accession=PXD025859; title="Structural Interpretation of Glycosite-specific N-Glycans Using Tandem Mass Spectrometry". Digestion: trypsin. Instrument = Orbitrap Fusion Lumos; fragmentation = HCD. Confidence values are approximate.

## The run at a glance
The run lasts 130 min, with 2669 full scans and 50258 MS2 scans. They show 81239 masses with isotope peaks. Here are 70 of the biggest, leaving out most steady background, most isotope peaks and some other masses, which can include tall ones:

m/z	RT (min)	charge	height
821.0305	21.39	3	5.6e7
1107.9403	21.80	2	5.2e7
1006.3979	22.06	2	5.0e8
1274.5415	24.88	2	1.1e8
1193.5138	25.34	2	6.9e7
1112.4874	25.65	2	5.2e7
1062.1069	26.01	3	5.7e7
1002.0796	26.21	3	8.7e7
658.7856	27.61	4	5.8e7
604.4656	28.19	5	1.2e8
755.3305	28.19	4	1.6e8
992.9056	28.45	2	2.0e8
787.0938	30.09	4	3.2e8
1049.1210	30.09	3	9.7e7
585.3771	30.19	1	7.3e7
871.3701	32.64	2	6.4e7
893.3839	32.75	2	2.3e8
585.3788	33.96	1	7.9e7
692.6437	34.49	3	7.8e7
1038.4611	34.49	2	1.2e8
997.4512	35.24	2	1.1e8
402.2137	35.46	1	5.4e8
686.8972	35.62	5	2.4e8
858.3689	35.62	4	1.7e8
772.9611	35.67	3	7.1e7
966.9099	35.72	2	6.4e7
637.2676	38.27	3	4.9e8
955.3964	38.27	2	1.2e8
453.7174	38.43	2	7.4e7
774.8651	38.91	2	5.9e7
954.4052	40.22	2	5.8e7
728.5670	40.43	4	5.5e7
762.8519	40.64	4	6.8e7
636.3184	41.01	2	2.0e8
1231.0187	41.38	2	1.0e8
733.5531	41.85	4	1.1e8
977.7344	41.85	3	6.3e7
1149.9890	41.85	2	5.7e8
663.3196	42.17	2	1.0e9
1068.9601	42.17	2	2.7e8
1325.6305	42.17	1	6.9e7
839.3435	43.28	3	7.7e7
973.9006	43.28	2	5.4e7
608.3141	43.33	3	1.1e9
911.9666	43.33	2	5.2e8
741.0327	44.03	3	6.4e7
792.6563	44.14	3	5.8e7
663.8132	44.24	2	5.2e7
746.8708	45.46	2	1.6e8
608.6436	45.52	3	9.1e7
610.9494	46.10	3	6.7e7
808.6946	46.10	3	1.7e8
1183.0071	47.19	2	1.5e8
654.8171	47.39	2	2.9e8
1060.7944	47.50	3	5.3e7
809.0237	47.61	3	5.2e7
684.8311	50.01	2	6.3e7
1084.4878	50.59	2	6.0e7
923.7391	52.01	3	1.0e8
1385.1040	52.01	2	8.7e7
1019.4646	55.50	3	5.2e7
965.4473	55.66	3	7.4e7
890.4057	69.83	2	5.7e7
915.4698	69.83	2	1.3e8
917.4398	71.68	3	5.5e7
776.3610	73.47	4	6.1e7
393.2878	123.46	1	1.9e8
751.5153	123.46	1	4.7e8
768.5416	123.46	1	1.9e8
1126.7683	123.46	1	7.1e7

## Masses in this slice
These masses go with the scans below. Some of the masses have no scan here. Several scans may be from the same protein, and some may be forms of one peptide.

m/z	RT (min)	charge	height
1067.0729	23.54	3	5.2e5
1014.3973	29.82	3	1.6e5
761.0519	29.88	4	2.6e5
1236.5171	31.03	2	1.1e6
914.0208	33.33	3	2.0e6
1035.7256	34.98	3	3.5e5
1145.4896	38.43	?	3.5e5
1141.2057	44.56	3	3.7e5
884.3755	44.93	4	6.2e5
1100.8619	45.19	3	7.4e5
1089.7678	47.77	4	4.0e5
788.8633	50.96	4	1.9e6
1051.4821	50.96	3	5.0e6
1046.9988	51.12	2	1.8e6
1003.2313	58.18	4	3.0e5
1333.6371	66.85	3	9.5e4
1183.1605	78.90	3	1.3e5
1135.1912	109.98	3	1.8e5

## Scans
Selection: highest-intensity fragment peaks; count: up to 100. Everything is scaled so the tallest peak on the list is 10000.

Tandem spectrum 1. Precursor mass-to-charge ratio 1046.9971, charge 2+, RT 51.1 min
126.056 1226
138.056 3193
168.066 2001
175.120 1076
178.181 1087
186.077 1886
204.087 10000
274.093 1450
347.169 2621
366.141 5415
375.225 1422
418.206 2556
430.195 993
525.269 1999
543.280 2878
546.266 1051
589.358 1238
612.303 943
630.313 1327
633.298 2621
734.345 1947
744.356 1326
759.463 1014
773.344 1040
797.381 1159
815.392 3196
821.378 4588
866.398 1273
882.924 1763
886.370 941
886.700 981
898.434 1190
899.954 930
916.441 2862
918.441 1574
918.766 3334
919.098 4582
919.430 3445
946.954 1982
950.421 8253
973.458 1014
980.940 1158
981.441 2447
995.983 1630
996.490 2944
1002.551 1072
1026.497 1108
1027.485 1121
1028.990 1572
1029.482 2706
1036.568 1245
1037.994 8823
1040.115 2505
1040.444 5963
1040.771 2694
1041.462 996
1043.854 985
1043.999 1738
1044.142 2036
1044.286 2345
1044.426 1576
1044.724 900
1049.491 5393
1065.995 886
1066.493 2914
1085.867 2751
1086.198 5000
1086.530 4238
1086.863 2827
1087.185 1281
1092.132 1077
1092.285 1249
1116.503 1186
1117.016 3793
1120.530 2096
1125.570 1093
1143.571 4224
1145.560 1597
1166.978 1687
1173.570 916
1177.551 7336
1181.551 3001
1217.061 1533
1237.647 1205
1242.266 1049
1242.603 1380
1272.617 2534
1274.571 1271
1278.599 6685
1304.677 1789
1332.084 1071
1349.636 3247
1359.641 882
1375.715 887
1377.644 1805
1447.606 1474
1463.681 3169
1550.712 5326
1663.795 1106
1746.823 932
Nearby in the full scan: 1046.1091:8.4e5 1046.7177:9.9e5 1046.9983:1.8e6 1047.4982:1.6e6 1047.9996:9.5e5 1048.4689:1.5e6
Identified fragments: 175.12: y1, 347.17: y3, 418.21: y4, 430.20: b5, 525.27: b6-H2O, 543.28: b6, 546.27: y5, 612.30: b7-H2O, 630.31: b7, 633.30: y6, 734.35: y7, 744.36: b8, 797.38: b9-H2O, 815.39: b9, 821.38: y8, 882.92: y18^2, 898.43: b10-H2O, 916.44: b10, 918.44: y19^2, 946.95: y20^2, 950.42: y9, 973.46: b11, 1026.50: b12-H2O, 1037.99: prec-H2O^2, 1049.49: y10, 1120.53: y11, 1143.57: b13, 1177.55: y12, 1272.62: b14, 1278.60: y13, 1349.64: y14, 1359.64: b15, 1463.68: y15, 1550.71: y16, 1663.80: y17, 1746.82: b19
Match: AEGATLSNATGAVESTSQAGDR (prob. 0.99)

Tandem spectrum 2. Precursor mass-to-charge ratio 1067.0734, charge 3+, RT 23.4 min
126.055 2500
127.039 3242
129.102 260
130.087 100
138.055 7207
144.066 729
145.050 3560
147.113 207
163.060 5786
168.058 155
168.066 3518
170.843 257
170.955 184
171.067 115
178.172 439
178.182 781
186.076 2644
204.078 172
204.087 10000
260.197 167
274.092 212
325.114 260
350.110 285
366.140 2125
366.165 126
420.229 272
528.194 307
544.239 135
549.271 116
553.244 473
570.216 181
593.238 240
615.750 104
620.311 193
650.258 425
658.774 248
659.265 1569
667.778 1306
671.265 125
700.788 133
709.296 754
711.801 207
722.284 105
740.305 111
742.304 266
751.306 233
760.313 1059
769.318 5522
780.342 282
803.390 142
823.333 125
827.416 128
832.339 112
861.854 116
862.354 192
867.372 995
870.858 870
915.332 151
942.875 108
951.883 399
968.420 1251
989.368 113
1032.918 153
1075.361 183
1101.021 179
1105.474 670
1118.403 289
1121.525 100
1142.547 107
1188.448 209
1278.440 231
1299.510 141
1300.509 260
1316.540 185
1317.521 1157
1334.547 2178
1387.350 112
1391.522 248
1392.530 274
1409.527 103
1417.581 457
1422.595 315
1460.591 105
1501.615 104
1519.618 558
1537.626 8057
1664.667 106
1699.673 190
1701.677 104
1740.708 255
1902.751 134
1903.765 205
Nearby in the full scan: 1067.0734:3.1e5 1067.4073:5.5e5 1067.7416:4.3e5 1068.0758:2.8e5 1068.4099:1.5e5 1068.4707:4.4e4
Identified fragments: 129.10: y1-H2O, 130.09: y1-NH3, 138.06: HexNAc fragment oxonium, 144.07: HexNAc fragment oxonium, 147.11: y1, 168.07: HexNAc-2H2O oxonium, 186.08: HexNAc-H2O oxonium, 204.09: HexNAc oxonium, 260.20: y2, 350.11: b3-NH3, 366.14: HexHexNAc oxonium, 420.23: y3, 528.19: Hex2HexNAc oxonium, 544.24: y9-H2O^2, 549.27: y4, 553.24: y9^2, 620.31: y5, 667.78: Y0^2, 769.32: Y1^2, 780.34: y6, 867.37: y7, 870.86: Y2^2, 915.33: b8, 951.88: Y3^2, 968.42: y8, 1032.92: Y4^2, 1075.36: b9, 1105.47: y9, 1188.45: b10, 1334.55: Y0, 1537.63: Y1, 1740.71: Y2, 1902.75: Y3, 1903.77: Y3 iso1
Match: DNHTSC[+57.0215]AEC[+57.0215]LK plus an N-glycan near 1865 Da; its composition is open (prob. 0.90)

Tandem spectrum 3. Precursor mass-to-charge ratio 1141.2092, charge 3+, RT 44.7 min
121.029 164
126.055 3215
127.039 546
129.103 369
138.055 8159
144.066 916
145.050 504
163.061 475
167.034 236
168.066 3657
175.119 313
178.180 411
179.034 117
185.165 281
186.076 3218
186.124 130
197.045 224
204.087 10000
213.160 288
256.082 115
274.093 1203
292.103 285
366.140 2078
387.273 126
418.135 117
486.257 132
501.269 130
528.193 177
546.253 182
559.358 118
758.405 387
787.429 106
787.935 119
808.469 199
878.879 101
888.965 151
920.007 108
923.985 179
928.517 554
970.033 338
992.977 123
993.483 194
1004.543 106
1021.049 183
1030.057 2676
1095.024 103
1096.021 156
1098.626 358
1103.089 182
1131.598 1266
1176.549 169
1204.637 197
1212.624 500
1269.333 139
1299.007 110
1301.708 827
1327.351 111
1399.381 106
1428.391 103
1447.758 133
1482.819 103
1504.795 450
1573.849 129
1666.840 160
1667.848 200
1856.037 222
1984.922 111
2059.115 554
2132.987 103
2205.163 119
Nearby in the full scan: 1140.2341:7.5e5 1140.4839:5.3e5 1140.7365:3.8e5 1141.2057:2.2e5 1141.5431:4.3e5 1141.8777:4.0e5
Identified fragments: 138.06: HexNAc fragment oxonium, 144.07: HexNAc fragment oxonium, 168.07: HexNAc-2H2O oxonium, 175.12: y1, 185.17: a2, 186.08: HexNAc-H2O oxonium, 186.12: internal-GK, 204.09: HexNAc oxonium, 213.16: b2, 366.14: HexHexNAc oxonium, 387.27: y3, 486.26: b5, 528.19: Hex2HexNAc oxonium, 559.36: y5, 758.41: b8, 928.52: Y0^2, 1030.06: Y1^2, 1098.63: y10, 1103.09: Y1+Fuc^2, 1131.60: Y2^2, 1204.64: Y2+Fuc^2, 1212.62: Y3^2, 1856.04: Y0, 2059.12: Y1, 2205.16: Y1+Fuc
Match: IVASDSGKPSLNQTALVR, glycosylated (about 1566 Da of glycan, composition uncertain) (prob. 0.90)

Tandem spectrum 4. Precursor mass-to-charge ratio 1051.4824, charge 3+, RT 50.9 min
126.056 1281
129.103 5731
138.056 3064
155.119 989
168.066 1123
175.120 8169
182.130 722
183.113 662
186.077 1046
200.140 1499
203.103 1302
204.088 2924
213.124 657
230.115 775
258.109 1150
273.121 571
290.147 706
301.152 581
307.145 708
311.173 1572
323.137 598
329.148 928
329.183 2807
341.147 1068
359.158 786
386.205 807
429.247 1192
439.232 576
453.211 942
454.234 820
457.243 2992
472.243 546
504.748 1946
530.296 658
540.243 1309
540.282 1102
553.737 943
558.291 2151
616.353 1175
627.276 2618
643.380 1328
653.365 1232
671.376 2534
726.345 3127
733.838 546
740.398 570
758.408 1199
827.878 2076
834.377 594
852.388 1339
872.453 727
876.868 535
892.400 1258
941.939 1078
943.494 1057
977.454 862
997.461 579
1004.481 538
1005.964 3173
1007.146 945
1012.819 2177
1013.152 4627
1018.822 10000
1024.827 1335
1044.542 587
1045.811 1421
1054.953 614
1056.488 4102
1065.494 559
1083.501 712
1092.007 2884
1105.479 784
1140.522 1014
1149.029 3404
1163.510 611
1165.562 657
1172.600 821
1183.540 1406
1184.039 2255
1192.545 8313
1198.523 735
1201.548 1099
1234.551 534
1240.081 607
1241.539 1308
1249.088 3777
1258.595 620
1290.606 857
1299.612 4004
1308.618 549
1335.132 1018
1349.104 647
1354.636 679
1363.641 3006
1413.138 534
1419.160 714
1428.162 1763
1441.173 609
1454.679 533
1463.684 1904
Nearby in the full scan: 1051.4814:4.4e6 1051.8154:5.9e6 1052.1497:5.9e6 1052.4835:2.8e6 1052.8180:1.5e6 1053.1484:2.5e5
Identified fragments: 175.12: y1, 182.13: b2-H2O, 183.11: b2-NH3, 200.14: b2, 230.12: internal-GAT, 258.11: internal-AEG, 273.12: y2-NH3, 290.15: y2, 301.15: internal-ATGA, 311.17: b3-H2O, 329.15: internal-AEGA, 329.18: b3, 359.16: internal-EGAT, 386.21: b4, 429.25: a5, 439.23: b5-H2O, 453.21: y3, 457.24: b5, 472.24: b10^2, 504.75: y9-H3PO4^2, 530.30: a6, 540.24: y4, 540.28: b6-H2O, 553.74: y9^2, 558.29: b6, 627.28: y5, 643.38: a7, 653.37: b7-H2O, 671.38: b7, 726.35: y6, 733.84: y14-H3PO4^2, 740.40: b8-H2O, 758.41: b8, 827.88: y16-H3PO4^2, 852.39: y8-H3PO4, 872.45: b9, 876.87: y16^2, 892.40: y17-H3PO4^2, 941.94: y18-H3PO4^2, 943.49: b10, 977.45: y19-H3PO4^2, 1005.96: y20-H3PO4^2, 1018.82: prec-H3PO4^3, 1044.54: b11, 1045.81: prec-NH3^3, 1054.95: y20^2, 1056.49: y21-H3PO4^2, 1092.01: y22-H3PO4^2, 1105.48: y21^2, 1149.03: y23-H3PO4^2, 1172.60: b13, 1192.55: y24-H3PO4^2, 1241.54: y24^2, 1249.09: y25-H3PO4^2, 1299.61: y26-H3PO4^2, 1335.13: y27-H3PO4^2, 1363.64: y28-H3PO4^2, 1428.16: y29-H3PO4^2, 1463.68: y30-H3PO4^2
Match: KAEGATLSNATGAVESTSQAGDRGS[+79.9663]VSSYDR (prob. 0.98)

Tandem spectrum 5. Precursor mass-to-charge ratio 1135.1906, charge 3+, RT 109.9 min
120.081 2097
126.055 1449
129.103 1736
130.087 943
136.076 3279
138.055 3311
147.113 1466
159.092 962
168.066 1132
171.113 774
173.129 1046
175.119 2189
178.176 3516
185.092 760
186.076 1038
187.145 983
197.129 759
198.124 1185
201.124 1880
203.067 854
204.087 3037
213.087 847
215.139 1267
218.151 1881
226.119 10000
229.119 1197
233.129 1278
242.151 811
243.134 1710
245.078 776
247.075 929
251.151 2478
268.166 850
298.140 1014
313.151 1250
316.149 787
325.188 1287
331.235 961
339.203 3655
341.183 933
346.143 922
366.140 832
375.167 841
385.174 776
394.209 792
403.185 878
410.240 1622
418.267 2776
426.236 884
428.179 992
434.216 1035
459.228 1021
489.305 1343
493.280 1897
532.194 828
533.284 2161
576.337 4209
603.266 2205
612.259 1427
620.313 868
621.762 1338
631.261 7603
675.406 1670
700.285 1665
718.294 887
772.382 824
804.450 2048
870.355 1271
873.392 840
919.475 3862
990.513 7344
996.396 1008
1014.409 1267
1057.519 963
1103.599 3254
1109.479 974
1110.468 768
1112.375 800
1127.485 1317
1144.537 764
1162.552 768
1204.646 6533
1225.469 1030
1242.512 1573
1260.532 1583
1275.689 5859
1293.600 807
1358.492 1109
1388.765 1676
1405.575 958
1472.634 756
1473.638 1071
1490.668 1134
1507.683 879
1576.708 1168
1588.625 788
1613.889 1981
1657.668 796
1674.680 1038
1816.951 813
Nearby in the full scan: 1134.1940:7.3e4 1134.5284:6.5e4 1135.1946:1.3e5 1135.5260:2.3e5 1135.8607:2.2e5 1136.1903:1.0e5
Identified fragments: 129.10: y1-H2O, 130.09: y1-NH3, 147.11: y1, 185.09: internal-SP, 187.15: internal-TL-CO, 197.13: internal-TL-H2O, 198.12: internal-PQ-CO, 201.12: y2-NH3, 203.07: internal-DS, 215.14: internal-TL, 218.15: y2, 226.12: internal-PQ, 229.12: internal-ID, 242.15: internal-QL, 245.08: internal-DE, 247.08: internal-DM, 251.15: b2, 298.14: internal-SID-H2O, 313.15: internal-SPQ, 316.15: internal-SID, 331.24: y3, 339.20: internal-PQL, 346.14: internal-DMV, 410.24: internal-PQLA, 418.27: y4, 426.24: internal-SPQL, 428.18: internal-DSPQ, 434.22: b4-H3PO4, 459.23: internal-IDMV, 489.31: y5, 532.19: b4, 533.28: b5-H3PO4, 576.34: y6, 603.27: a5, 620.31: b6-H3PO4, 631.26: b5, 675.41: y7, 700.29: b6-H2O, 718.29: b6, 804.45: y8, 919.48: y9, 990.51: y10, 1103.60: y11, 1112.38: b10-H2O, 1204.65: y12, 1225.47: b11-H2O, 1260.53: b12-H3PO4, 1275.69: y13, 1388.77: y14, 1588.63: b14, 1613.89: y16
Match: HLS[+79.9663]NVSS[+79.9663]TGSIDMVDSPQLATLADEVSASLAK (prob. 0.50); else HLS[+79.9663]NVSST[+79.9663]GSIDMVDSPQLATLADEVSASLAK (prob. 0.25); else HLS[+79.9663]NVSSTGS[+79.9663]IDMVDSPQLATLADEVSASLAK (prob. 0.15)
The fragments leave the site open.

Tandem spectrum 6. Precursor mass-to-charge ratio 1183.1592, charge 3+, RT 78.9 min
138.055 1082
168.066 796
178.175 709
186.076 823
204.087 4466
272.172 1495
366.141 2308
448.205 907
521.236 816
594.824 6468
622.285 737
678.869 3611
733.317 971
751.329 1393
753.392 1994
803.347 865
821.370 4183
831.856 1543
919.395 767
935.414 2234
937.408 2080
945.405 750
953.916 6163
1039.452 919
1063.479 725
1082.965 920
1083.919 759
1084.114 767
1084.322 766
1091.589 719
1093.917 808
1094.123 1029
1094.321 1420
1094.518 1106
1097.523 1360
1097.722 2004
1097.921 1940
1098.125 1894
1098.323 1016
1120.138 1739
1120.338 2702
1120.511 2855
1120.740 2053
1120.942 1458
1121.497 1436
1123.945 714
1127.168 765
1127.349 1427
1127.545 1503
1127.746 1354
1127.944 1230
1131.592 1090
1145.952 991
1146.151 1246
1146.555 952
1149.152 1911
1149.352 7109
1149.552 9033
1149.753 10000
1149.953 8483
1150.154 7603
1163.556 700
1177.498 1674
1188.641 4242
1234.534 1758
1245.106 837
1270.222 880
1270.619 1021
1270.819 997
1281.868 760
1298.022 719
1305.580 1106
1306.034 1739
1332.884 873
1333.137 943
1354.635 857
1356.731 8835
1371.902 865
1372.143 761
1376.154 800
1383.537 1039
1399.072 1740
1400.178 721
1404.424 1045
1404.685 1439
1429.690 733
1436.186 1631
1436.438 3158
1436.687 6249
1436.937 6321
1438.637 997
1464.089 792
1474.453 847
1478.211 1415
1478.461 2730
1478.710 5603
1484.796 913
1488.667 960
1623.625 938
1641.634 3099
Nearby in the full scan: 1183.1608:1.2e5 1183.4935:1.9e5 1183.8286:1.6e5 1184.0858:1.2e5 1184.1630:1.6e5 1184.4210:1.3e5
Identified fragments: 448.21: y4, 521.24: b5, 622.29: b6, 733.32: b7-H2O, 751.33: b7, 803.35: y16^2, 821.37: y7, 831.86: y17^2, 919.40: b8-H2O, 935.41: y8, 937.41: b8, 945.41: y19-NH3^2, 953.92: y19^2, 1039.45: y21^2, 1063.48: y10, 1082.97: y22^2, 1234.53: y12, 1305.58: y13, 1306.03: y26^2, 1383.54: b12, 1399.07: y27^2, 1623.63: b15-H2O, 1641.63: b15
Match: GQTYATEWSDDESGNPFGGNEANGGANPFEDDAK (prob. 0.90)

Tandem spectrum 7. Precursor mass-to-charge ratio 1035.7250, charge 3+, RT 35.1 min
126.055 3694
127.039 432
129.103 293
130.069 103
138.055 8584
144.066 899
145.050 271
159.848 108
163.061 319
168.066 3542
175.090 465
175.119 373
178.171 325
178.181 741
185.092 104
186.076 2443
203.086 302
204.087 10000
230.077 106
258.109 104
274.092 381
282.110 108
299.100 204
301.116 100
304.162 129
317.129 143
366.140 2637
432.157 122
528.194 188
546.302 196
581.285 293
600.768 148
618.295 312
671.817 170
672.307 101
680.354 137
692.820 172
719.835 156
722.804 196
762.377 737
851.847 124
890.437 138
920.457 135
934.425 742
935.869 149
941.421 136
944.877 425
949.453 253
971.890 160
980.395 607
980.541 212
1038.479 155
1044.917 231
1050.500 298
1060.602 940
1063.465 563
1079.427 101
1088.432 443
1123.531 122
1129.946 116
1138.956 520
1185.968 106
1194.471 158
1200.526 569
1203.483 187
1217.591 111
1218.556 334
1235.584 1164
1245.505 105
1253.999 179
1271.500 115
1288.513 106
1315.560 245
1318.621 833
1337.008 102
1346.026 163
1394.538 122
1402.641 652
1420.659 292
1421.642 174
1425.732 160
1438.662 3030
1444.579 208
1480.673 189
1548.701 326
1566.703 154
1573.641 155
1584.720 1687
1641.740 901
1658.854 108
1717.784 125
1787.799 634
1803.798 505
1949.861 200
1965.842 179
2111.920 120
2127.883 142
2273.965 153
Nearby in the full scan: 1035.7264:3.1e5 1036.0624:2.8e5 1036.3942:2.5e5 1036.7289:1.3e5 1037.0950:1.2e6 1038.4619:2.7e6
Identified fragments: 175.09: a2, 175.12: y1, 203.09: b2, 304.16: y2, 317.13: b3, 432.16: b4, 546.30: y4, 600.77: y10^2, 722.80: y12^2, 762.38: y6, 851.85: y14^2, 934.43: y8, 935.87: y16-H2O^2, 944.88: y16^2, 971.89: y17-NH3^2, 980.40: y17^2, 1044.92: y18^2, 1063.47: y9, 1079.43: y19-H2O^2, 1088.43: y19^2, 1129.95: y20-H2O^2, 1138.96: y20^2, 1194.47: y21-H2O^2, 1200.53: y10, 1203.48: y21^2, 1254.00: y22^2, 1288.51: y23-H3PO4^2, 1315.56: y11, 1346.03: y24-H3PO4^2, 1573.64: y13
Match: MANDS[+79.9663]TETSEAGEEEEDHEGDSENKER (prob. 0.85)

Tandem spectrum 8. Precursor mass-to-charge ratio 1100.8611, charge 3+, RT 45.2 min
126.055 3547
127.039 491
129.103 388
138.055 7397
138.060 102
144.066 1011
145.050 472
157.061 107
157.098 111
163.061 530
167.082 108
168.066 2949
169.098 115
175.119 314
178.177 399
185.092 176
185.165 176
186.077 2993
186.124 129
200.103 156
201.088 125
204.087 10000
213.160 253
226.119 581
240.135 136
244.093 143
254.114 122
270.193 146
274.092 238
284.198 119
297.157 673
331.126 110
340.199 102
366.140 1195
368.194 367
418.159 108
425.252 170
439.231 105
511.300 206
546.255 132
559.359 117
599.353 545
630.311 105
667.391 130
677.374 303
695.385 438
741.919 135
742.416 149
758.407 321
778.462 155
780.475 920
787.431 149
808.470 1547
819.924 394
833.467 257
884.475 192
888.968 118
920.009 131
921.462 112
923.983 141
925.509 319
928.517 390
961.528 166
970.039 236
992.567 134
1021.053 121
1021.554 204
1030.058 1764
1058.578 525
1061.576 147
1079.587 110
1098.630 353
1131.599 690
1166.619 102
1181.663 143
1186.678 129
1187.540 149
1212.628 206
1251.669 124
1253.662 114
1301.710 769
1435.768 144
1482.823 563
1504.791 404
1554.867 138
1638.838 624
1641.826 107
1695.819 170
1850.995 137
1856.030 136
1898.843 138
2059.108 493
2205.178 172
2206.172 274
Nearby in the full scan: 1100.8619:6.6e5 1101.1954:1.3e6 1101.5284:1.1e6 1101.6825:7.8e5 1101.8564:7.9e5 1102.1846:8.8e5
Identified fragments: 138.06: HexNAc fragment oxonium, 144.07: HexNAc fragment oxonium, 157.10: internal-PS-CO, 167.08: internal-PS-H2O, 168.07: HexNAc-2H2O oxonium, 175.12: y1, 185.09: internal-PS, 185.17: a2, 186.08: HexNAc-H2O oxonium, 186.12: internal-GK, 204.09: HexNAc oxonium, 213.16: b2, 284.20: b3, 366.14: HexHexNAc oxonium, 559.36: y5, 630.31: b7, 677.37: y13-NH3^2, 758.41: b8, 928.52: Y0^2, 1030.06: Y1^2, 1098.63: y10, 1131.60: Y2^2, 1212.63: Y3^2, 1856.03: Y0, 2059.11: Y1, 2205.18: Y1+Fuc, 2206.17: Y1+Fuc iso1
Match: IVASDSGKPSLN[+1444.5339]QTALVR (prob. 0.90)

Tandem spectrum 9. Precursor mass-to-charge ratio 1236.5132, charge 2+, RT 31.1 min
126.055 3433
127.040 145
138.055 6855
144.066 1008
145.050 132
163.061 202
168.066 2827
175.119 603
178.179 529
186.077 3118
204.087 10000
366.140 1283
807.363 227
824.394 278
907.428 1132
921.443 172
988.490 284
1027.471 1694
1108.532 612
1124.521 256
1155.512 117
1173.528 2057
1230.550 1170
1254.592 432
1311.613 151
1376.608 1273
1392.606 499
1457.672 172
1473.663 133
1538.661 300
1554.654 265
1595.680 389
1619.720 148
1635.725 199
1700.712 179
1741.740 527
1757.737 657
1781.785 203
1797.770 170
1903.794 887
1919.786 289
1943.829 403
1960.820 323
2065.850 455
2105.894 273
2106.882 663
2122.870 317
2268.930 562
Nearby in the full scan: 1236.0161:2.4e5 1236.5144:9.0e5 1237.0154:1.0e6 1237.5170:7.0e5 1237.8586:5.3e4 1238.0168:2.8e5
Identified fragments: no ion series assigned
Match: unidentified

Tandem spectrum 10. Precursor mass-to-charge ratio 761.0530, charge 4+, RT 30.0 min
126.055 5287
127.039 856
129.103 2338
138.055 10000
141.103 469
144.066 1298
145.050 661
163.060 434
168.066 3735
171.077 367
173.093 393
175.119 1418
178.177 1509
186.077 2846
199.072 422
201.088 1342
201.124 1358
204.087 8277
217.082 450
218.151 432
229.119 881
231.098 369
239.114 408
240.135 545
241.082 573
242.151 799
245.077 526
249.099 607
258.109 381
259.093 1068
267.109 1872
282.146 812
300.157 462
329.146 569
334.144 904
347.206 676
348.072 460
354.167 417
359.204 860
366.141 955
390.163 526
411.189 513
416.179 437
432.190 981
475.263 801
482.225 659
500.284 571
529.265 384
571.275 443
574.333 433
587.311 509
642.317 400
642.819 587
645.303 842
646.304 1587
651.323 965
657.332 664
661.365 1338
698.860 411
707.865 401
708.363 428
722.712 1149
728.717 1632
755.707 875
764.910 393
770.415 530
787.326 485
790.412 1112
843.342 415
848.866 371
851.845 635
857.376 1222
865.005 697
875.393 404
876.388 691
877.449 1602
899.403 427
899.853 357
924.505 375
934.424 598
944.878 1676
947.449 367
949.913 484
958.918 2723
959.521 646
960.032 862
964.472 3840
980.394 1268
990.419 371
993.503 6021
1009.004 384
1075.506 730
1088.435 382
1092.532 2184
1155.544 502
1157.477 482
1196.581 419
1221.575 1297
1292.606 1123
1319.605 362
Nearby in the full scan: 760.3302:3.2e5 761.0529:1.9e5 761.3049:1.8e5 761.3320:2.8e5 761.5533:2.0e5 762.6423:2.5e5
Against scan 7, this peptide measures about 63.97 Da lighter. The peaks in common include scan 7's y1, y8, y14^2, y16^2, y17^2 and y19^2.
Identified fragments: 175.12: y1, 657.33: y5-H2O, 787.33: y13^2, 851.85: y14^2, 934.42: y8, 944.88: y16^2, 980.39: y17^2, 1088.44: y19^2
Match: M[+15.9949]ANDSTETSEAGEEEEDHEGDSENKER (prob. 0.90)

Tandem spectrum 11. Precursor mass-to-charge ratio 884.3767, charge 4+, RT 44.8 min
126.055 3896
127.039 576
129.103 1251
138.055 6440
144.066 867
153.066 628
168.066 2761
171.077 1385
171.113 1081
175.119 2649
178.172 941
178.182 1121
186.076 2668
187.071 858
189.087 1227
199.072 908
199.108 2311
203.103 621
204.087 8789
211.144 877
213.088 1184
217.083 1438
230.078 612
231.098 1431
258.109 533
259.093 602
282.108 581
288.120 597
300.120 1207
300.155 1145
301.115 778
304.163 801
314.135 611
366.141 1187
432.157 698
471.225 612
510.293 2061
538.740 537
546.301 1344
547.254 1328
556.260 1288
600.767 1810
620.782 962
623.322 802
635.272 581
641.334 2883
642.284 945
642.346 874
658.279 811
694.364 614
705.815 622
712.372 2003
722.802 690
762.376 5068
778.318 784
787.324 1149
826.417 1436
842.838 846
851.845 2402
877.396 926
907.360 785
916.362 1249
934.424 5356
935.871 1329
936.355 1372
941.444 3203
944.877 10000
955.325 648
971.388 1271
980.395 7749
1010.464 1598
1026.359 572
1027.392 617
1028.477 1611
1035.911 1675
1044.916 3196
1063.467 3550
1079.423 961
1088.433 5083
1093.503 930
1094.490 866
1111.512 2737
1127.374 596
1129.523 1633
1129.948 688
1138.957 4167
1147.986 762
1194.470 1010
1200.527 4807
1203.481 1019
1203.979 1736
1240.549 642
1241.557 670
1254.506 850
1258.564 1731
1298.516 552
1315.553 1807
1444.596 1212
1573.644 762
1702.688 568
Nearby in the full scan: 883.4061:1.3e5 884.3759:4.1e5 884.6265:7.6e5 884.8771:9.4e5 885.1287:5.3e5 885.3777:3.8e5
Relative to scan 7, this peptide measures about 429.32 Da heavier. The peaks in common include scan 7's y13, y14^2, y16^2, y17^2, y18^2, y19^2, y20^2 and y21^2.
Identified fragments: 171.08: internal-ST-H2O, 171.11: a2, 175.12: y1, 187.07: internal-GE, 189.09: internal-ST, 199.07: internal-SE-H2O, 199.11: b2, 203.10: internal-TE-CO, 211.14: internal-PL, 213.09: internal-TE-H2O, 217.08: internal-SE, 230.08: internal-ND, 231.10: internal-TE, 258.11: internal-EAG, 259.09: internal-EE, 288.12: internal-SEA, 300.16: b3, 301.12: internal-AND, 304.16: y2, 432.16: internal-MAND, 510.29: b5, 546.30: y4, 600.77: y10^2, 623.32: b6-H2O, 641.33: b6, 658.28: y11^2, 694.36: b7-H2O, 712.37: b7, 722.80: y12^2, 762.38: y6, 778.32: y13-H2O^2, 787.32: y13^2, 826.42: b8, 842.84: y14-H2O^2, 851.85: y14^2, 877.40: y7, 907.36: y15-H2O^2, 916.36: y15^2, 934.42: y8, 935.87: y16-H2O^2, 936.36: y16-NH3^2, 941.44: b9, 944.88: y16^2, 971.39: y17-H2O^2, 980.40: y17^2, 1010.46: b10-H2O, 1028.48: b10, 1035.91: y18-H2O^2, 1044.92: y18^2, 1063.47: y9, 1079.42: y19-H2O^2, 1088.43: y19^2, 1111.51: b11-H2O, 1129.52: b11, 1129.95: y20-H2O^2, 1138.96: y20^2, 1194.47: y21-H2O^2, 1200.53: y10, 1203.48: y21^2, 1203.98: y21^2 iso1, 1240.55: b12-H2O, 1241.56: b12-H2O iso1, 1258.56: b12, 1298.52: y11-NH3, 1315.55: y11, 1444.60: y12, 1573.64: y13, 1702.69: y14
Match: TPTPLMANDSTETSEAGEEEEDHEGDSENKER (prob. 0.85); else PTTPLMANDSTETSEAGEEEEDHEGDSENKER (prob. 0.10)
Two adjacent residues could be the other way round.

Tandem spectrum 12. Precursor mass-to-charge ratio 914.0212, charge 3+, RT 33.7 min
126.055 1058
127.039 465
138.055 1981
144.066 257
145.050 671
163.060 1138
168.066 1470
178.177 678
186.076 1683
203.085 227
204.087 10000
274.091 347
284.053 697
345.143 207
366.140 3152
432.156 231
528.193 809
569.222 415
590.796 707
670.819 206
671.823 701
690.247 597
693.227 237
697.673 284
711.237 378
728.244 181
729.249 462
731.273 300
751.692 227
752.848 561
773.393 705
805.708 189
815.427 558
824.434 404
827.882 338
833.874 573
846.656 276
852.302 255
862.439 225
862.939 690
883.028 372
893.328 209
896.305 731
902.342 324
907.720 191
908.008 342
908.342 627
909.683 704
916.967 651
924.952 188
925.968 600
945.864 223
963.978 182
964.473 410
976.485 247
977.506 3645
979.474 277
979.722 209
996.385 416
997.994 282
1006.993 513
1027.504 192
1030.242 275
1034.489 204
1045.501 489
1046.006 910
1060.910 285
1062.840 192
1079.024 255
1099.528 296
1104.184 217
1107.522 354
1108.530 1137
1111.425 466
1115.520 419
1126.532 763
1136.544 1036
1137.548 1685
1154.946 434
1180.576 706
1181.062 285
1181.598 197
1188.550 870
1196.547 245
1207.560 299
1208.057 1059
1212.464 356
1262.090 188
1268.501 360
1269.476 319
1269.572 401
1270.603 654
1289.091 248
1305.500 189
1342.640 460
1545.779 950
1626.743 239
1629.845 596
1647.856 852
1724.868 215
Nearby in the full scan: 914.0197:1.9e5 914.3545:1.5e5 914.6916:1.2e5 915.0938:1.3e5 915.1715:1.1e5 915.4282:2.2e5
Identified fragments: 203.09: b2, 432.16: b4, 731.27: b7-H2O, 846.66: y23^3, 893.33: y16-H2O^2, 902.34: y16^2, 908.01: prec-H2O^3, 908.34: prec-NH3^3, 945.86: y17^2, 996.39: y18^2, 1060.91: y19^2, 1111.43: y20^2, 1154.95: y21^2, 1212.46: y22^2, 1269.48: y23^2, 1305.50: b13-H2O
Match: MANDSTETSEAGEEEEDHEGDSENK (prob. 0.90)

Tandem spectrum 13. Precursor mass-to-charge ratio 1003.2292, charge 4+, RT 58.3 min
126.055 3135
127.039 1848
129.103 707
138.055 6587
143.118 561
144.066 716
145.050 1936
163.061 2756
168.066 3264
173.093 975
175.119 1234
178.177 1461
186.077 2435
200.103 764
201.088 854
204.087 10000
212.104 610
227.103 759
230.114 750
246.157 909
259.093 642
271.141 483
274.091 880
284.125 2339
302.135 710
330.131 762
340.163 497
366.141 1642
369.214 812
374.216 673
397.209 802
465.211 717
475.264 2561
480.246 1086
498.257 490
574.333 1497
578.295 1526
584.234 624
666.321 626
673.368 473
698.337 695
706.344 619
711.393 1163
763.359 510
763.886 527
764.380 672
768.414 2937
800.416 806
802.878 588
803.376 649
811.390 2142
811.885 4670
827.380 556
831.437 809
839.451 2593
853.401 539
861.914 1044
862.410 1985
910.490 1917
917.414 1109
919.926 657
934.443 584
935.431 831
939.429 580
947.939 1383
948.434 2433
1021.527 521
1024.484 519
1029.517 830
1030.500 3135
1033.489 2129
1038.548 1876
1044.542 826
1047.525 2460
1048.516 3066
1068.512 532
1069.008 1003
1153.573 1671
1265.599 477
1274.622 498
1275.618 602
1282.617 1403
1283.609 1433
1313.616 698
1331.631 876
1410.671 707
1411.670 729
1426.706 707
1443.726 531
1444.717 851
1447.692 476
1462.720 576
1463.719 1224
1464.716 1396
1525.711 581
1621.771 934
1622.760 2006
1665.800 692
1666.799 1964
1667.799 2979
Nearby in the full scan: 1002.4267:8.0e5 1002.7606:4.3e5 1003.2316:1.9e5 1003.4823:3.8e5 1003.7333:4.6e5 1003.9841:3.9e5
Identified fragments: 173.09: internal-TA, 175.12: y1, 200.10: b2, 201.09: internal-AE, 212.10: internal-PN, 227.10: internal-PE, 230.11: internal-TQ, 246.16: y2, 259.09: internal-EE, 271.14: b3, 284.13: internal-PEG, 302.14: internal-TAE, 330.13: internal-AEE, 374.22: y3, 397.21: internal-IPEG, 465.21: internal-PHTE, 475.26: y4, 498.26: internal-PEGIT, 574.33: y5, 578.30: internal-PHTEI, 706.34: y13^2, 711.39: y6, 763.36: y14^2, 763.89: b15-H2O^2, 764.38: b15-NH3^2, 768.41: y7, 802.88: y15-H2O^2, 803.38: y15-NH3^2, 811.89: y15^2, 839.45: y8, 853.40: y16-H2O^2, 862.41: y16^2, 910.49: y9, 917.41: b9-NH3, 919.93: y17^2, 934.44: b9, 939.43: y18-H2O^2, 948.43: y18^2, 1021.53: y10-NH3, 1024.48: y20-H2O^2, 1029.52: b10-H2O, 1030.50: b10-NH3, 1033.49: y20^2, 1038.55: y10, 1047.53: b10, 1069.01: y21^2, 1153.57: y11, 1265.60: y12-NH3, 1282.62: y12, 1313.62: b13-NH3, 1331.63: y26-H2O^2, 1411.67: y13, 1426.71: b14-NH3, 1443.73: b14, 1444.72: b14 iso1, 1525.71: y14, 1622.76: y15
Match: QAAAQPHTEIPEGITAEEAGIGDTPNQ[+0.9840]EDQAAGHVTQAR (prob. 0.70); else QAAAQPHTEIPEGITAEEAGIGDTPN[+0.9840]QEDQAAGHVTQAR (prob. 0.25)
The fragments leave the site open.

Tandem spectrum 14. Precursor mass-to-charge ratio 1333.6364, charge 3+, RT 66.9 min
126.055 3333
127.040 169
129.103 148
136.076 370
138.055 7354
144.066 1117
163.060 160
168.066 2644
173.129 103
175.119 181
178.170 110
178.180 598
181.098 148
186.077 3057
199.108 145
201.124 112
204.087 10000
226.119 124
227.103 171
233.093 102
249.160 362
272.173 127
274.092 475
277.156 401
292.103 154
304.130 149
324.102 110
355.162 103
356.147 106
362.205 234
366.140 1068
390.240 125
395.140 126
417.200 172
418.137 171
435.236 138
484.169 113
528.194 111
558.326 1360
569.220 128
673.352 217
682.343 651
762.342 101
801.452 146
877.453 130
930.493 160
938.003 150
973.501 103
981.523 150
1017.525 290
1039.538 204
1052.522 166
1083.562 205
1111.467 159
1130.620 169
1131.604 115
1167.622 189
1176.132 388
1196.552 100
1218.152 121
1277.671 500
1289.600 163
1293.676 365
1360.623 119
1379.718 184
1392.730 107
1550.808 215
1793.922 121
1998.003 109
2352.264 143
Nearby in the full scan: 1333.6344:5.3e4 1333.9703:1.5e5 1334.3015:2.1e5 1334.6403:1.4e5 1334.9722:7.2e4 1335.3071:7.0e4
Identified fragments: 129.10: y1-H2O, 136.08: Y immonium, 138.06: HexNAc fragment oxonium, 144.07: HexNAc fragment oxonium, 168.07: HexNAc-2H2O oxonium, 173.13: internal-IS-CO, 186.08: HexNAc-H2O oxonium, 201.12: internal-IS, 204.09: HexNAc oxonium, 249.16: a2, 277.16: b2, 362.21: y3, 366.14: HexHexNAc oxonium, 390.24: b3, 528.19: Hex2HexNAc oxonium, 558.33: y5, 673.35: y6, 801.45: b7, 930.49: y8, 938.00: y17^2, 981.52: y18^2, 1017.53: y9, 1130.62: y10, 1176.13: Y0^2, 1277.67: Y1^2, 1293.68: y11, 1392.73: y12, 1550.81: b14, 1793.92: b16
Match: YIISPINGTVYLSEKDPVNTK plus an N-glycan near 1648 Da; its composition is open (prob. 0.90)

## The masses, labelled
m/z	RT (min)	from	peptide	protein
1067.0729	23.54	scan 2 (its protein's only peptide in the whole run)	DNHTSC[+57.0215]AEC[+57.0215]LK with an N-glycan of about 1865 Da, composition not settled	Itgb2 (rests on one peptide)
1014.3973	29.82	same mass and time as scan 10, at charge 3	M[+15.9949]ANDSTETSEAGEEEEDHEGDSENKER	Vat1l
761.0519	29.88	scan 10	M[+15.9949]ANDSTETSEAGEEEEDHEGDSENKER	Vat1l
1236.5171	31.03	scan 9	unlabelled	-
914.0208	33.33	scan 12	MANDSTETSEAGEEEEDHEGDSENK	Vat1l
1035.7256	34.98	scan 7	MANDS[+79.9663]TETSEAGEEEEDHEGDSENKER	Vat1l
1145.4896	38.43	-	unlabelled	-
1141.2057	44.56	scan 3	IVASDSGKPSLNQTALVR, glycosylated (about 1566 Da of glycan, composition uncertain)	PCDH9
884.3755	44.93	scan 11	TPTPLMANDSTETSEAGEEEEDHEGDSENKER	Vat1l
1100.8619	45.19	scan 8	IVASDSGKPSLN[+1444.5339]QTALVR	PCDH9
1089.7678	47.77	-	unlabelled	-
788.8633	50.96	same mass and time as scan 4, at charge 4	KAEGATLSNATGAVESTSQAGDRGS[+79.9663]VSSYDR	Pacsin1
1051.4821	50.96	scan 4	KAEGATLSNATGAVESTSQAGDRGS[+79.9663]VSSYDR	Pacsin1
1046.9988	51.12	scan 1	AEGATLSNATGAVESTSQAGDR	Pacsin1
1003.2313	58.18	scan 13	QAAAQPHTEIPEGITAEEAGIGDTPNQ[+0.9840]EDQAAGHVTQAR (site uncertain)	Mapt
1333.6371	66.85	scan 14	YIISPINGTVYLSEKDPVNTK plus an N-glycan near 1648 Da; its composition is open	PCDH9
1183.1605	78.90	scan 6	GQTYATEWSDDESGNPFGGNEANGGANPFEDDAK	Pacsin1
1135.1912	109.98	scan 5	HLS[+79.9663]NVSS[+79.9663]TGSIDMVDSPQLATLADEVSASLAK (site uncertain)	Mapt (or a close relative)

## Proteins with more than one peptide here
- Scans 1, 4 and 6: 3 peptides of Protein kinase C and casein kinase substrate in neurons protein 1 (Pacsin1, Q61644). These scans cover residues 319-383 of its 441 residues.
- Scans 3, 8 and 14: 2 peptides of Protocadherin-9 (PCDH9, Q9HC56, Homo sapiens). These scans cover residues 362-382 and 439-456 of its 1237 residues.
- Scans 5 and 13: 2 peptides of Isoform Tau-A of Microtubule-associated protein tau (Mapt, P10637-2). These scans cover residues 77-115 and 396-427 of its 430 residues. 1 of the peptides could also come from a close relative.
- Scans 7, 10, 11 and 12: 3 peptides of Synaptic vesicle membrane protein VAT-1 homolog-like (Vat1l, Q80TB8). These scans cover residues 381-412 of its 417 residues.